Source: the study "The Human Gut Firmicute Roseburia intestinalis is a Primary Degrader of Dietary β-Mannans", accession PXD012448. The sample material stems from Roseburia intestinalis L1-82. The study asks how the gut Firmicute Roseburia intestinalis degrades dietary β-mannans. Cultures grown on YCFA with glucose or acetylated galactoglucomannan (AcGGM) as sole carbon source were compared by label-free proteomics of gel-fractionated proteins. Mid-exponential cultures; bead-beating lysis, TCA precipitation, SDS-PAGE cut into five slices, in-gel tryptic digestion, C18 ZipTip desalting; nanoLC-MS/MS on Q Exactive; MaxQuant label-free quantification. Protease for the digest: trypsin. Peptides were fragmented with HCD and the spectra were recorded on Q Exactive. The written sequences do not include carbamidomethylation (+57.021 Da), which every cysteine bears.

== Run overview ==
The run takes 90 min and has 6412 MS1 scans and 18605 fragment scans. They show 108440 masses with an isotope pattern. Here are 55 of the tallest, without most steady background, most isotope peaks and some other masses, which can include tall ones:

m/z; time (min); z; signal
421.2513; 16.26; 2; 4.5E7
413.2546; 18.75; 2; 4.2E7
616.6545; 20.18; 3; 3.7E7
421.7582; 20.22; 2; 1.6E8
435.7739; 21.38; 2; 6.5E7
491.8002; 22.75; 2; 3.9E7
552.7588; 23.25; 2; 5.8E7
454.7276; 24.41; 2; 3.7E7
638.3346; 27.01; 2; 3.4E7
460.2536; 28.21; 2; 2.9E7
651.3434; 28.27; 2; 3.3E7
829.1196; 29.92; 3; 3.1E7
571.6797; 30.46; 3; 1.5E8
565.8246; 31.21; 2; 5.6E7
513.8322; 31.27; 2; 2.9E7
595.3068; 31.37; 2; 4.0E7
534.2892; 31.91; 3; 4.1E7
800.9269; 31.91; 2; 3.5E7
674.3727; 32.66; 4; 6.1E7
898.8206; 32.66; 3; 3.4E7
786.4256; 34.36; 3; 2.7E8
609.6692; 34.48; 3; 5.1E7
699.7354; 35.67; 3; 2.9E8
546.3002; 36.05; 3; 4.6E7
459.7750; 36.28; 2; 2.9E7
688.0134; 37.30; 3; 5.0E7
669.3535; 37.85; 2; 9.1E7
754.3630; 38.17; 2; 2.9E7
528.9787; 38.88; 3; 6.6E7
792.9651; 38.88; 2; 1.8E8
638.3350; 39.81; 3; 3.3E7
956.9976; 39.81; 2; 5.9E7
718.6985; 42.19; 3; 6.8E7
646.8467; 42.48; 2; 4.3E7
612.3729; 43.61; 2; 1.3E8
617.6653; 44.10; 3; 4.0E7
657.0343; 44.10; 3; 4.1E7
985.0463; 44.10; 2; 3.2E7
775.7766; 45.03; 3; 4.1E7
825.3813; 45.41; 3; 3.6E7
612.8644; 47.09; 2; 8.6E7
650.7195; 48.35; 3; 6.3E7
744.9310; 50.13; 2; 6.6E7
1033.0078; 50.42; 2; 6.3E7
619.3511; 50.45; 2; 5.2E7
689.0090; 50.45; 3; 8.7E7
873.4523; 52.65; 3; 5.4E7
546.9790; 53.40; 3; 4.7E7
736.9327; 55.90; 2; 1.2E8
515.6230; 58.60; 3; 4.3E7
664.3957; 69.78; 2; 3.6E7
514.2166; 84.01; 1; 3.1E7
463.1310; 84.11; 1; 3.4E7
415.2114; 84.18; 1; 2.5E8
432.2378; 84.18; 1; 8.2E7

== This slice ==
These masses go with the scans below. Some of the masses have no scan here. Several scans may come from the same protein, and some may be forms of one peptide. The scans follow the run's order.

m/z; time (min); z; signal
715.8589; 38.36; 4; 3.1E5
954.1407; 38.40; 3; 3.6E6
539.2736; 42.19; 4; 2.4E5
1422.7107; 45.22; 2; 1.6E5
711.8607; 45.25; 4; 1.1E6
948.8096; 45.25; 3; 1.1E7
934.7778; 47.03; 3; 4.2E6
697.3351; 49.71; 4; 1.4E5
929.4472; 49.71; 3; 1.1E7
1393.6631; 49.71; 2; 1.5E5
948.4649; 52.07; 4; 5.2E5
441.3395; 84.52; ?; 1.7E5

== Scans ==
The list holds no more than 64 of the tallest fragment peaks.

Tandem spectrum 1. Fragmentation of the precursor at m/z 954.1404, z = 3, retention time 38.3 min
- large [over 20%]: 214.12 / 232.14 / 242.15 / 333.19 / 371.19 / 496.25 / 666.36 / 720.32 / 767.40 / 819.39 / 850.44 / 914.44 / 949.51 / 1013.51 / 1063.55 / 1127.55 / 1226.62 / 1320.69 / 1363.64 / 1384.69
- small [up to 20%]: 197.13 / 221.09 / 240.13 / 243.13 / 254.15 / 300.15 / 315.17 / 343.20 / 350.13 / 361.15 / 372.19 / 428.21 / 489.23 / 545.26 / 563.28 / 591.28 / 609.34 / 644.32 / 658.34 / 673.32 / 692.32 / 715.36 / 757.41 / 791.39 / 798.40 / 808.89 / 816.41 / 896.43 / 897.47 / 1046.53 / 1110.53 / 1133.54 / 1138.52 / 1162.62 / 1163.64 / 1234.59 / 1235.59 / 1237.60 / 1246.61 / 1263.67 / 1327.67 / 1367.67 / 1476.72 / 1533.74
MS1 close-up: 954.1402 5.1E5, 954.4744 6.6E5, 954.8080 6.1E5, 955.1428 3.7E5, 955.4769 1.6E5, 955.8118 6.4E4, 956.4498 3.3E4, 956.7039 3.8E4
Assignment: AGLEGYEVGKETELGTVNVM[Oxidation]TGIYTGR - firm, 99%
Source protein: Phosphoenolpyruvate carboxykinase (ATP) (pckA, C7GDF5)
Interpreted peaks: 214.12 [internal VN] | 221.09 [internal GY] | 232.14 [y2] | 242.15 [b3] | 243.13 [internal LE] | 300.15 [internal GLE] | 315.17 [internal GKE] | 333.19 [y3] | 343.20 [a4] | 350.13 [internal EGY] | 361.15 [internal NVM[Oxidation]] | 371.19 [b4] | 372.19 [internal GTVN] | 428.21 [b5] | 496.25 [y4] | 563.28 [a6] | 591.28 [b6] | 609.34 [y5] | 666.36 [y6] | 673.32 [b13-H2O++] | 692.32 [a7] | 720.32 [b7] | 767.40 [y7] | 791.39 [a8] | 808.89 [b16-H2O++] | 819.39 [b8] | 850.44 [y8-CH4SO] | 896.43 [y8-H2O] | 914.44 [y8] | 949.51 [y9-CH4SO] | 1013.51 [y9] | 1063.55 [y10-CH4SO] | 1110.53 [y10-NH3] | 1127.55 [y10] | 1133.54 [b11] | 1162.62 [y11-CH4SO] | 1226.62 [y11] | 1234.59 [b12] | 1235.59 [b12 isotope] | 1263.67 [y12-CH4SO] | 1320.69 [y13-CH4SO] | 1327.67 [y12] | 1363.64 [b13] | 1367.67 [y13-NH3] | 1384.69 [y13] | 1476.72 [b14] | 1533.74 [b15]

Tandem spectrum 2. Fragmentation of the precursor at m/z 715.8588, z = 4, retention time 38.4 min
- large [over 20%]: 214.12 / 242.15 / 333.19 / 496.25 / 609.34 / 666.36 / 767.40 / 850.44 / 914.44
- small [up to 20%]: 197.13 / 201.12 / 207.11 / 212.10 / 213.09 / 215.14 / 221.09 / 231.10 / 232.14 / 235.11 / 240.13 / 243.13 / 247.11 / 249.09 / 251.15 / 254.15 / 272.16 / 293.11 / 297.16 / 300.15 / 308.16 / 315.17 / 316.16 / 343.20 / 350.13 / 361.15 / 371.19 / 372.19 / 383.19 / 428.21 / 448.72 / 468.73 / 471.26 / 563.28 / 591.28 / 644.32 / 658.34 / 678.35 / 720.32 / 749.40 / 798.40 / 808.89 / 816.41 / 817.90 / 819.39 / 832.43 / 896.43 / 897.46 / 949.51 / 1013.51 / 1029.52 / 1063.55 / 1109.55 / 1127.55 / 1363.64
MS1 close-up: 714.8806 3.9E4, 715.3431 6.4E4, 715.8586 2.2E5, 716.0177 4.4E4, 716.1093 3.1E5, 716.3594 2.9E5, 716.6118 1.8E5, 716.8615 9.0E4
Same neutral mass as scan 1, at another charge and at about the same time. Shared peaks include that scan's y3, y4, y5, y6, y7, y8, y9 and y10.
Assignment: AGLEGYEVGKETELGTVNVM[Oxidation]TGIYTGR - firm, 99%
Source protein: Phosphoenolpyruvate carboxykinase (ATP) (pckA, C7GDF5)
Interpreted peaks: 201.12 [internal TV] | 213.09 [internal ET-H2O] | 214.12 [internal VN] | 215.14 [internal LE-CO] | 221.09 [internal GY] | 231.10 [internal ET] | 232.14 [y2] | 242.15 [b3] | 243.13 [internal LE] | 247.11 [internal VM[Oxidation]] | 249.09 [internal M[Oxidation]T] | 254.15 [internal LGT-H2O] | 272.16 [internal LGT] | 293.11 [internal YE] | 297.16 [internal GKE-H2O] | 300.15 [internal GLE] | 315.17 [internal GKE] | 316.16 [y3-NH3] | 333.19 [y3] | 343.20 [a4] | 350.13 [internal EGY] | 361.15 [internal NVM[Oxidation]] | 371.19 [b4] | 372.19 [internal GTVN] | 428.21 [b5] | 448.72 [y8-H2O++] | 496.25 [y4] | 563.28 [a6] | 591.28 [b6] | 609.34 [y5] | 666.36 [y6] | 720.32 [b7] | 767.40 [y7] | 808.89 [b16-H2O++] | 817.90 [b16++] | 819.39 [b8] | 850.44 [y8-CH4SO] | 896.43 [y8-H2O] | 914.44 [y8] | 949.51 [y9-CH4SO] | 1013.51 [y9] | 1063.55 [y10-CH4SO] | 1109.55 [y10-H2O] | 1127.55 [y10] | 1363.64 [b13]

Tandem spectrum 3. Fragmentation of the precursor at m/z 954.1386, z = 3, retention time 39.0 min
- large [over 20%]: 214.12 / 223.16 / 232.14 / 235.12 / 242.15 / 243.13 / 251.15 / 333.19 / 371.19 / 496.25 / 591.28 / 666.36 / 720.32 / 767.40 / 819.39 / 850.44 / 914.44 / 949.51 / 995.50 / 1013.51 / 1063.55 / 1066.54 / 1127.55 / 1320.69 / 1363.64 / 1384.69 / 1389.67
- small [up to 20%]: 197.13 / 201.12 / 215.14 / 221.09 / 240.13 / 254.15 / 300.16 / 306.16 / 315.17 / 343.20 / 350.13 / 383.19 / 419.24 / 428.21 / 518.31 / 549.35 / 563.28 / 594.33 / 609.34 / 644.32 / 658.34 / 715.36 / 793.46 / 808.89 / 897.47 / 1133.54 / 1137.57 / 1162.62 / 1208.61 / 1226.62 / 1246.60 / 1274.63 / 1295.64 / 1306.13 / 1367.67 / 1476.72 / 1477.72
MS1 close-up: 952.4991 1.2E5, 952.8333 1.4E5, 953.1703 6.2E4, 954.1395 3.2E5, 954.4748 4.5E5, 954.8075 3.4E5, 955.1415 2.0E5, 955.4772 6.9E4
The same precursor as scan 1. Recurring here: scan 1's y5, y6, y7, y8, y9, y10, y11 and y13.
Assignment: AGLEGYEVGKETELGTVNVM[Oxidation]TGIYTGR - firm, 99%
Source protein: Phosphoenolpyruvate carboxykinase (ATP) (pckA, C7GDF5)
Interpreted peaks: 201.12 [internal TV] | 214.12 [internal VN] | 215.14 [internal LE-CO] | 221.09 [internal GY] | 232.14 [y2] | 242.15 [b3] | 243.13 [internal LE] | 300.16 [internal GLE] | 315.17 [internal GKE] | 333.19 [y3] | 343.20 [a4] | 350.13 [internal EGY] | 371.19 [b4] | 428.21 [b5] | 496.25 [y4] | 563.28 [a6] | 591.28 [b6] | 609.34 [y5] | 666.36 [y6] | 720.32 [b7] | 767.40 [y7] | 808.89 [b16-H2O++] | 819.39 [b8] | 850.44 [y8-CH4SO] | 914.44 [y8] | 949.51 [y9-CH4SO] | 995.50 [y9-H2O] | 1013.51 [y9] | 1063.55 [y10-CH4SO] | 1127.55 [y10] | 1133.54 [b11] | 1162.62 [y11-CH4SO] | 1208.61 [y11-H2O] | 1226.62 [y11] | 1306.13 [b25-H2O++] | 1320.69 [y13-CH4SO] | 1363.64 [b13] | 1367.67 [y13-NH3] | 1384.69 [y13] | 1476.72 [b14] | 1477.72 [b14 isotope]

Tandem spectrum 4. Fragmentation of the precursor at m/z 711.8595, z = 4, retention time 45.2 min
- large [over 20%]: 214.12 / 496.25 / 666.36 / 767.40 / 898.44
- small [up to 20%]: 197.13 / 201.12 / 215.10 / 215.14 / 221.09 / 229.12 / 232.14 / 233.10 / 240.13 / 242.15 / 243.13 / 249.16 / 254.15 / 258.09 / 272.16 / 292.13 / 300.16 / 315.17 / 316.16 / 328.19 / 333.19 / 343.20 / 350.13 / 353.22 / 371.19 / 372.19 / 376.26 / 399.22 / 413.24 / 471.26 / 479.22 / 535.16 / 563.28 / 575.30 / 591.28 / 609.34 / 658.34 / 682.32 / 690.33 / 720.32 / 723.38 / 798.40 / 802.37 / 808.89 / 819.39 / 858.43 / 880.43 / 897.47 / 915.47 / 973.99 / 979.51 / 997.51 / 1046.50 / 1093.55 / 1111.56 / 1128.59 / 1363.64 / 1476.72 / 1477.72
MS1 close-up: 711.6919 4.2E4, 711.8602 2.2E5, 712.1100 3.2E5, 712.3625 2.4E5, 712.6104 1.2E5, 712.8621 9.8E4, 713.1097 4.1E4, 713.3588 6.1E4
Compared with scan 3, this peptide measures about 15.99 Da lighter. The peaks in common include scan 3's b13, b14, y2, y3, y4, y5, y6 and y7. Moved by the same mass: that scan's y8 to 898.44, y9 to 997.51, y10 to 1111.56.
Assignment: AGLEGYEVGKETELGTVNVMTGIYTGR - firm, 99%
Source protein: Phosphoenolpyruvate carboxykinase (ATP) (pckA, C7GDF5)
Interpreted peaks: 201.12 [internal TV] | 214.12 [internal VN] | 215.14 [internal LE-CO] | 221.09 [internal GY] | 229.12 [internal EV] | 232.14 [y2] | 233.10 [internal MT] | 242.15 [b3] | 243.13 [internal LE] | 254.15 [internal LGT-H2O] | 272.16 [internal LGT] | 300.16 [internal GLE] | 315.17 [internal GKE] | 316.16 [y3-NH3] | 333.19 [y3] | 343.20 [a4] | 350.13 [internal EGY] | 371.19 [b4] | 372.19 [internal GTVN] | 479.22 [y4-NH3] | 496.25 [y4] | 563.28 [a6] | 591.28 [b6] | 609.34 [y5] | 666.36 [y6] | 682.32 [b13++] | 720.32 [b7] | 767.40 [y7] | 808.89 [b16-H2O++] | 819.39 [b8] | 858.43 [b17-H2O++] | 880.43 [y8-H2O] | 898.44 [y8] | 973.99 [b19++] | 979.51 [y9-H2O] | 997.51 [y9] | 1093.55 [y10-H2O] | 1111.56 [y10] | 1363.64 [b13] | 1476.72 [b14] | 1477.72 [b14 isotope]

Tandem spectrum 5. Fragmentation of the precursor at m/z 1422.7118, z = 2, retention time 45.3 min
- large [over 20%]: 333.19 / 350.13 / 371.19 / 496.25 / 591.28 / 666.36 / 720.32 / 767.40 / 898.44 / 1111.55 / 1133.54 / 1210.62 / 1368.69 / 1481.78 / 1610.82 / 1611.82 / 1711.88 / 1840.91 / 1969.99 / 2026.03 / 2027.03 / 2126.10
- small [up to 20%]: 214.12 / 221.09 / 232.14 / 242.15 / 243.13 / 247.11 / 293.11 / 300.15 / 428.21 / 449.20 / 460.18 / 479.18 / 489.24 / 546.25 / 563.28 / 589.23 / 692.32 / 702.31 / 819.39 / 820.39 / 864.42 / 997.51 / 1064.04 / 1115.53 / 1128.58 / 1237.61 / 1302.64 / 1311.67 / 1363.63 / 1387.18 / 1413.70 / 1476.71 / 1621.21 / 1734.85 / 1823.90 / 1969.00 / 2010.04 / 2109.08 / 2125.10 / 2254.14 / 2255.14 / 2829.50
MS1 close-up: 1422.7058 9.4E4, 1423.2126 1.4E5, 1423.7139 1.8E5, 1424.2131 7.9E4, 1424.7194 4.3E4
The same neutral mass as scan 4, in a different charge state and at about the same time. Shared peaks include scan 4's y2, y3, y4, y6, y7, y8, y9 and y10.
Assignment: AGLEGYEVGKETELGTVNVMTGIYTGR - firm, 99%
Source protein: Phosphoenolpyruvate carboxykinase (ATP) (pckA, C7GDF5)
Interpreted peaks: 214.12 [internal VN] | 221.09 [internal GY] | 232.14 [y2] | 242.15 [b3] | 243.13 [internal LE] | 293.11 [internal YE] | 300.15 [internal GLE] | 333.19 [y3] | 350.13 [internal EGY] | 371.19 [b4] | 428.21 [b5] | 449.20 [internal GYEV] | 479.18 [internal EGYE] | 496.25 [y4] | 563.28 [a6] | 591.28 [b6] | 666.36 [y6] | 692.32 [a7] | 702.31 [b7-H2O] | 720.32 [b7] | 767.40 [y7] | 819.39 [b8] | 820.39 [b8 isotope] | 898.44 [y8] | 997.51 [y9] | 1111.55 [y10] | 1115.53 [b11-H2O] | 1133.54 [b11] | 1210.62 [y11] | 1237.61 [y23++] | 1311.67 [y12] | 1363.63 [b13] | 1368.69 [y13] | 1387.18 [y26++] | 1413.70 [prec-H2O++] | 1476.71 [b14] | 1481.78 [y14] | 1610.82 [y15] | 1611.82 [y15 isotope] | 1711.88 [y16] | 1840.91 [y17] | 1969.00 [y18] | 1969.99 [y18 isotope] | 2026.03 [y19] | 2027.03 [y19 isotope] | 2125.10 [y20] | 2126.10 [y20 isotope] | 2254.14 [y21] | 2255.14 [y21 isotope]

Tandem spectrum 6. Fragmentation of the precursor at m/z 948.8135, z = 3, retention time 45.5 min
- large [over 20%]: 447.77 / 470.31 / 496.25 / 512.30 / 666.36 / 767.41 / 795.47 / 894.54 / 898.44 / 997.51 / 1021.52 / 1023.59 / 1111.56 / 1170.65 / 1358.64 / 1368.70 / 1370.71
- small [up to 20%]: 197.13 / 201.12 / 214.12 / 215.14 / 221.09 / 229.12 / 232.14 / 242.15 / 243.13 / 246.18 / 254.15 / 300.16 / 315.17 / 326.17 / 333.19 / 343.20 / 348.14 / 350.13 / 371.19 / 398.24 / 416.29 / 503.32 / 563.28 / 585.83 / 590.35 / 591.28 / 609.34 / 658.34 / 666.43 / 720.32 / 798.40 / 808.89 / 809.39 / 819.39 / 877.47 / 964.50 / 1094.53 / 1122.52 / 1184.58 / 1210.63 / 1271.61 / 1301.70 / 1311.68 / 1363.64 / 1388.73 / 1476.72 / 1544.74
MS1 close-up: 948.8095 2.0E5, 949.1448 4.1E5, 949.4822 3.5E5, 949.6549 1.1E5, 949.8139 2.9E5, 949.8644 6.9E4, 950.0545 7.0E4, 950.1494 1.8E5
Same neutral mass as scan 5, at another charge and at about the same time. The peaks in common include scan 5's y6, y7, y8, y9, y10, y11, y12 and y13.
Assignment: AGLEGYEVGKETELGTVNVMTGIYTGR - firm, 99%
Source protein: Phosphoenolpyruvate carboxykinase (ATP) (pckA, C7GDF5)
Interpreted peaks: 201.12 [internal TV] | 214.12 [internal VN] | 215.14 [internal LE-CO] | 221.09 [internal GY] | 229.12 [internal EV] | 232.14 [y2] | 242.15 [b3] | 243.13 [internal LE] | 300.16 [internal GLE] | 315.17 [internal GKE] | 333.19 [y3] | 343.20 [a4] | 350.13 [internal EGY] | 371.19 [b4] | 496.25 [y4] | 563.28 [a6] | 591.28 [b6] | 609.34 [y5] | 666.36 [y6] | 720.32 [b7] | 767.41 [y7] | 808.89 [b16-H2O++] | 809.39 [b16-H2O++ isotope] | 819.39 [b8] | 898.44 [y8] | 997.51 [y9] | 1094.53 [y10-NH3] | 1111.56 [y10] | 1210.63 [y11] | 1311.68 [y12] | 1363.64 [b13] | 1368.70 [y13] | 1476.72 [b14]

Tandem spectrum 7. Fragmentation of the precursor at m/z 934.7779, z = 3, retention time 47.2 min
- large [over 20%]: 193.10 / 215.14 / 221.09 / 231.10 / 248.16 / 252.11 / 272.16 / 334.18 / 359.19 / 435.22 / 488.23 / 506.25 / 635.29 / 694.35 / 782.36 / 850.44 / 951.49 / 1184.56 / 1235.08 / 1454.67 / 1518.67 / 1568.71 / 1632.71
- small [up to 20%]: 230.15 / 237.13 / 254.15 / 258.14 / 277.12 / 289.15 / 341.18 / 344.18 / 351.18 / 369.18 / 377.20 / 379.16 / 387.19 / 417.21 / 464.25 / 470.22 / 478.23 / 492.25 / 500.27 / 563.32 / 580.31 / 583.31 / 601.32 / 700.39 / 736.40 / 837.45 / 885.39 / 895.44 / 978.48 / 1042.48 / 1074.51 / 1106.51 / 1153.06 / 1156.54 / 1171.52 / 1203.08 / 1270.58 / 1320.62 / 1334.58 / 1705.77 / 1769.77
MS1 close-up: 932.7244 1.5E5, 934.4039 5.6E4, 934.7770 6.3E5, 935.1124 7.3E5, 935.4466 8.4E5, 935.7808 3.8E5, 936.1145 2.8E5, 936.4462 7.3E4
Assignment: YGITGVTEIVHNPSYEM[Oxidation]LFEEETK - firm, 99%
Source protein: Phosphoenolpyruvate carboxykinase (ATP) (pckA, C7GDF5)
Interpreted peaks: 193.10 [a2] | 215.14 [internal IT] | 221.09 [b2] | 230.15 [y2-H2O] | 231.10 [internal TE] | 237.13 [internal VH] | 248.16 [y2] | 252.11 [internal HN] | 254.15 [internal GIT-H2O] | 258.14 [internal TGV] | 272.16 [internal GIT] | 277.12 [internal FE] | 334.18 [b3] | 344.18 [internal TEI] | 351.18 [internal VHN] | 359.19 [y3-H2O] | 377.20 [y3] | 387.19 [internal GVTE] | 417.21 [b4-H2O] | 435.22 [b4] | 464.25 [a5] | 488.23 [y4-H2O] | 492.25 [b5] | 506.25 [y4] | 635.29 [y5] | 782.36 [y6] | 885.39 [y14++] | 895.44 [y7] | 978.48 [y8-CH4SO] | 1042.48 [y8] | 1074.51 [y18-CH4SO++] | 1106.51 [y18++] | 1171.52 [y9] | 1184.56 [y20++] | 1203.08 [y21-CH4SO++] | 1235.08 [y21++] | 1270.58 [y10-CH4SO] | 1334.58 [y10] | 1454.67 [y12-CH4SO] | 1518.67 [y12] | 1568.71 [y13-CH4SO] | 1632.71 [y13] | 1705.77 [y14-CH4SO] | 1769.77 [y14]

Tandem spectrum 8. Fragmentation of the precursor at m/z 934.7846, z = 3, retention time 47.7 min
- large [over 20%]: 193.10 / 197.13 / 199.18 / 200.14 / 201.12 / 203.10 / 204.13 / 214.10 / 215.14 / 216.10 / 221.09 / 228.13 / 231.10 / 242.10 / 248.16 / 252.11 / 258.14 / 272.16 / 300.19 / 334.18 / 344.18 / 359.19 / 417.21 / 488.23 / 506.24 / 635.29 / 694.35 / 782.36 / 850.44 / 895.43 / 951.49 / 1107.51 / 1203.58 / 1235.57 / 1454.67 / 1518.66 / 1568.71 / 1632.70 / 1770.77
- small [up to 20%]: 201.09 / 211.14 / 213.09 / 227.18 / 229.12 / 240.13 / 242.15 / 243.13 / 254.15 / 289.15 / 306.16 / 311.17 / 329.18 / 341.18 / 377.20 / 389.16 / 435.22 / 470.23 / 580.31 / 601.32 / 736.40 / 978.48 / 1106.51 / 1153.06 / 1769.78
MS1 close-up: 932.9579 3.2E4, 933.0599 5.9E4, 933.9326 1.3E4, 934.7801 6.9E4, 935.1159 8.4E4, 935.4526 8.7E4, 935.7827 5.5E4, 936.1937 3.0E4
Same precursor as scan 7 and at about the same time. Recurring here: scan 7's y4, y5, y6, y7, y12, y13, y14 and y18++.
Assignment: YGITGVTEIVHNPSYEM[Oxidation]LFEEETK - firm, 99%
Source protein: Phosphoenolpyruvate carboxykinase (ATP) (pckA, C7GDF5)
Interpreted peaks: 193.10 [a2] | 221.09 [b2] | 240.13 [internal TGV-H2O] | 248.16 [y2] | 254.15 [internal GIT-H2O] | 258.14 [internal TGV] | 272.16 [internal GIT] | 329.18 [internal GITG] | 334.18 [b3] | 344.18 [internal TEI] | 359.19 [y3-H2O] | 377.20 [y3] | 417.21 [b4-H2O] | 435.22 [b4] | 488.23 [y4-H2O] | 506.24 [y4] | 635.29 [y5] | 782.36 [y6] | 895.43 [y7] | 978.48 [y8-CH4SO] | 1106.51 [y18++] | 1107.51 [y9-CH4SO] | 1454.67 [y12-CH4SO] | 1518.66 [y12] | 1568.71 [y13-CH4SO] | 1632.70 [y13] | 1769.78 [y14] | 1770.77 [y14 isotope]

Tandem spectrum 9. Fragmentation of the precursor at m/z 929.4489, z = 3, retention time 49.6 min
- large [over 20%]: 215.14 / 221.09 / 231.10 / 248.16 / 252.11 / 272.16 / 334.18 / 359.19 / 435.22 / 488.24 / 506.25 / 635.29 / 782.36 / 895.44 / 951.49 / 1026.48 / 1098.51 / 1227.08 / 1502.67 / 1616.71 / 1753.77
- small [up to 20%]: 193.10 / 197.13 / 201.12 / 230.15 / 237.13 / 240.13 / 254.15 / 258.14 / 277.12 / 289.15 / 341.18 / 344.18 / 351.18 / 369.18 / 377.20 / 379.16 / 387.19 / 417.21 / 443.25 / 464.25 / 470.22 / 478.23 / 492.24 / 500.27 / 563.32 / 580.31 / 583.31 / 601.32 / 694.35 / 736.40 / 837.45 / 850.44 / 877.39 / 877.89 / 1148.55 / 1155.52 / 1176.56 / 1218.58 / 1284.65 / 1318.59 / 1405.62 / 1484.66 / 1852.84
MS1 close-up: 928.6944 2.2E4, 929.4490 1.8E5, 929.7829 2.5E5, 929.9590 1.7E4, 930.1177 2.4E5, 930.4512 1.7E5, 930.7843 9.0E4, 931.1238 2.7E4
Against scan 7, the neutral mass is about 15.99 Da lighter. Shared peaks include scan 7's b4, b5, y2, y3, y4, y5, y6 and y7. Moved by the same mass: that scan's y8 to 1026.48, y9 to 1155.52, y10 to 1318.59, y12 to 1502.67, y13 to 1616.71.
Assignment: YGITGVTEIVHNPSYEMLFEEETK - firm, 99%
Source protein: Phosphoenolpyruvate carboxykinase (ATP) (pckA, C7GDF5)
Interpreted peaks: 193.10 [a2] | 197.13 [internal IT-H2O] | 201.12 [internal VT] | 215.14 [internal IT] | 221.09 [b2] | 230.15 [y2-H2O] | 231.10 [internal TE] | 237.13 [internal VH] | 240.13 [internal TGV-H2O] | 248.16 [y2] | 252.11 [internal HN] | 254.15 [internal GIT-H2O] | 258.14 [internal TGV] | 272.16 [internal GIT] | 277.12 [internal FE] | 334.18 [b3] | 344.18 [internal TEI] | 351.18 [internal VHN] | 359.19 [y3-H2O] | 377.20 [y3] | 387.19 [internal GVTE] | 417.21 [b4-H2O] | 435.22 [b4] | 443.25 [internal VTEI] | 464.25 [a5] | 488.24 [y4-H2O] | 492.24 [b5] | 506.25 [y4] | 635.29 [y5] | 782.36 [y6] | 877.39 [y14++] | 877.89 [y14++ isotope] | 895.44 [y7] | 1026.48 [y8] | 1098.51 [y18++] | 1155.52 [y9] | 1176.56 [y20++] | 1218.58 [y21-NH3++] | 1227.08 [y21++] | 1284.65 [b12] | 1318.59 [y10] | 1405.62 [y11] | 1484.66 [y12-H2O] | 1502.67 [y12] | 1616.71 [y13] | 1753.77 [y14] | 1852.84 [y15]

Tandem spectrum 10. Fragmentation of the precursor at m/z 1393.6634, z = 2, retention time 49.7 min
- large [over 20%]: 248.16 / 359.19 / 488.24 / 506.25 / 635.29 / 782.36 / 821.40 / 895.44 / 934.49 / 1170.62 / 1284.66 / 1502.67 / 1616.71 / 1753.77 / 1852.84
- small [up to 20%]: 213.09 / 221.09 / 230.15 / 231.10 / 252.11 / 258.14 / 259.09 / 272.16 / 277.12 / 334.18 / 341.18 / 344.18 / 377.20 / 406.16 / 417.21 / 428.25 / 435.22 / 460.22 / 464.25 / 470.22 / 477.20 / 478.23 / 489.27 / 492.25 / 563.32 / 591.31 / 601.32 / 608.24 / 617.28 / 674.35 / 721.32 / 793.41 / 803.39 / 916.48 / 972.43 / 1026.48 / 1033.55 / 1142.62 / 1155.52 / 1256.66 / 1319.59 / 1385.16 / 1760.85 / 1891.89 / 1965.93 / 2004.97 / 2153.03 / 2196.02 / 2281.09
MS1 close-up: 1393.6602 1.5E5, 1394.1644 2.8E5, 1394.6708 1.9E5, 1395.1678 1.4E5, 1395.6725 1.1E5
The same neutral mass as scan 9, at another charge and at about the same time. Recurring here: scan 9's y6, y7, y8, y9, y12, y13, y14 and y15.
Assignment: YGITGVTEIVHNPSYEMLFEEETK - firm, 99%
Source protein: Phosphoenolpyruvate carboxykinase (ATP) (pckA, C7GDF5)
Interpreted peaks: 213.09 [internal TE-H2O] | 221.09 [b2] | 230.15 [y2-H2O] | 231.10 [internal TE] | 248.16 [y2] | 252.11 [internal HN] | 258.14 [internal TGV] | 259.09 [internal EE] | 272.16 [internal GIT] | 277.12 [internal FE] | 334.18 [b3] | 344.18 [internal TEI] | 359.19 [y3-H2O] | 377.20 [y3] | 406.16 [internal FEE] | 417.21 [b4-H2O] | 435.22 [b4] | 464.25 [a5] | 477.20 [internal PSYE] | 488.24 [y4-H2O] | 492.25 [b5] | 506.25 [y4] | 563.32 [a6] | 591.31 [b6] | 608.24 [internal PSYEM] | 617.28 [y5-H2O] | 635.29 [y5] | 674.35 [b7-H2O] | 721.32 [internal PSYEML] | 782.36 [y6] | 793.41 [a8] | 803.39 [b8-H2O] | 821.40 [b8] | 895.44 [y7] | 916.48 [b9-H2O] | 934.49 [b9] | 1026.48 [y8] | 1033.55 [b10] | 1142.62 [a11] | 1155.52 [y9] | 1170.62 [b11] | 1256.66 [a12] | 1284.66 [b12] | 1385.16 [prec-NH3++] | 1502.67 [y12] | 1616.71 [y13] | 1753.77 [y14] | 1760.85 [b16] | 1852.84 [y15] | 1891.89 [b17] | 1965.93 [y16] | 2004.97 [b18] | 2196.02 [y18] | 2281.09 [b20]

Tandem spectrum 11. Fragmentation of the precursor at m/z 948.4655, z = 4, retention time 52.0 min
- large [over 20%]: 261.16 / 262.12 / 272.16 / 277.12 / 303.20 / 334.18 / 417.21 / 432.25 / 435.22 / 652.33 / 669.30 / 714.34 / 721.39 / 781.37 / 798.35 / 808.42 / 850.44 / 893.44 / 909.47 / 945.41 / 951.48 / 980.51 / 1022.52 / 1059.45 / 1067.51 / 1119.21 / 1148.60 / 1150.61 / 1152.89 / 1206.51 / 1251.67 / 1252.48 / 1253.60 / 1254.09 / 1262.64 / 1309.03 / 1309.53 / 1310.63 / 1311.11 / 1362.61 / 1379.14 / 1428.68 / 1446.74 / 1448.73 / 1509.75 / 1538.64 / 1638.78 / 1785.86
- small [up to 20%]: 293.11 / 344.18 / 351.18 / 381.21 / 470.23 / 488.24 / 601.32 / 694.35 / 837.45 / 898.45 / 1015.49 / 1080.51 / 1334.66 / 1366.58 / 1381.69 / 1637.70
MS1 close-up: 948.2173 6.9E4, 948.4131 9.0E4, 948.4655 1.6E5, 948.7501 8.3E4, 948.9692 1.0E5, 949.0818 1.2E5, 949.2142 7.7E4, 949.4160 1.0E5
Assignment: YGITGVTEIVHNPSYEMLFEEETKAGLEGYEVGK as its M+1 isotope - good, 95%
Source protein: Phosphoenolpyruvate carboxykinase (ATP) (pckA, C7GDF5)
Interpreted peaks: 272.16 [internal GIT] | 277.12 [internal FE] | 293.11 [internal YE] | 303.20 [y3] | 334.18 [b3] | 344.18 [internal TEI] | 351.18 [internal VHN] | 417.21 [b4-H2O] | 432.25 [y4] | 435.22 [b4] | 488.24 [internal EETK] | 652.33 [y6] | 781.37 [y7] | 893.44 [y16++] | 951.48 [y9] | 1015.49 [y18++] | 1022.52 [y10] | 1067.51 [b19-H2O++] | 1119.21 [y30+++] | 1150.61 [y11] | 1152.89 [y31+++] | 1251.67 [y12] | 1253.60 [y22++] | 1254.09 [y22++ isotope] | 1379.14 [y24++] | 1428.68 [y25++] | 1509.75 [y14] | 1638.78 [y15] | 1785.86 [y16]

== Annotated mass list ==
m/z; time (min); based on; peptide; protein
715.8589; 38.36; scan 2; AGLEGYEVGKETELGTVNVM[Oxidation]TGIYTGR; pckA
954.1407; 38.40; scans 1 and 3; AGLEGYEVGKETELGTVNVM[Oxidation]TGIYTGR; pckA
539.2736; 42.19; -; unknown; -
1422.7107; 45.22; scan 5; AGLEGYEVGKETELGTVNVMTGIYTGR; pckA
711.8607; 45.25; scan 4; AGLEGYEVGKETELGTVNVMTGIYTGR; pckA
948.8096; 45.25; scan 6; AGLEGYEVGKETELGTVNVMTGIYTGR; pckA
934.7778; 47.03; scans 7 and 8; YGITGVTEIVHNPSYEM[Oxidation]LFEEETK; pckA
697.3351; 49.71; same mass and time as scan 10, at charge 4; YGITGVTEIVHNPSYEMLFEEETK; pckA
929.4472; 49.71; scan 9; YGITGVTEIVHNPSYEMLFEEETK; pckA
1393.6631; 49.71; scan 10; YGITGVTEIVHNPSYEMLFEEETK; pckA
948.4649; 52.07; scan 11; YGITGVTEIVHNPSYEMLFEEETKAGLEGYEVGK as its M+1 isotope; pckA
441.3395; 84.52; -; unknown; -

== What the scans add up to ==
- Scans 1, 2, 3, 4, 5, 6, 7, 8, 9, 10 and 11: 3 peptides of Phosphoenolpyruvate carboxykinase (ATP) (pckA, C7GDF5). These scans cover residues 9-59 of its 534 residues.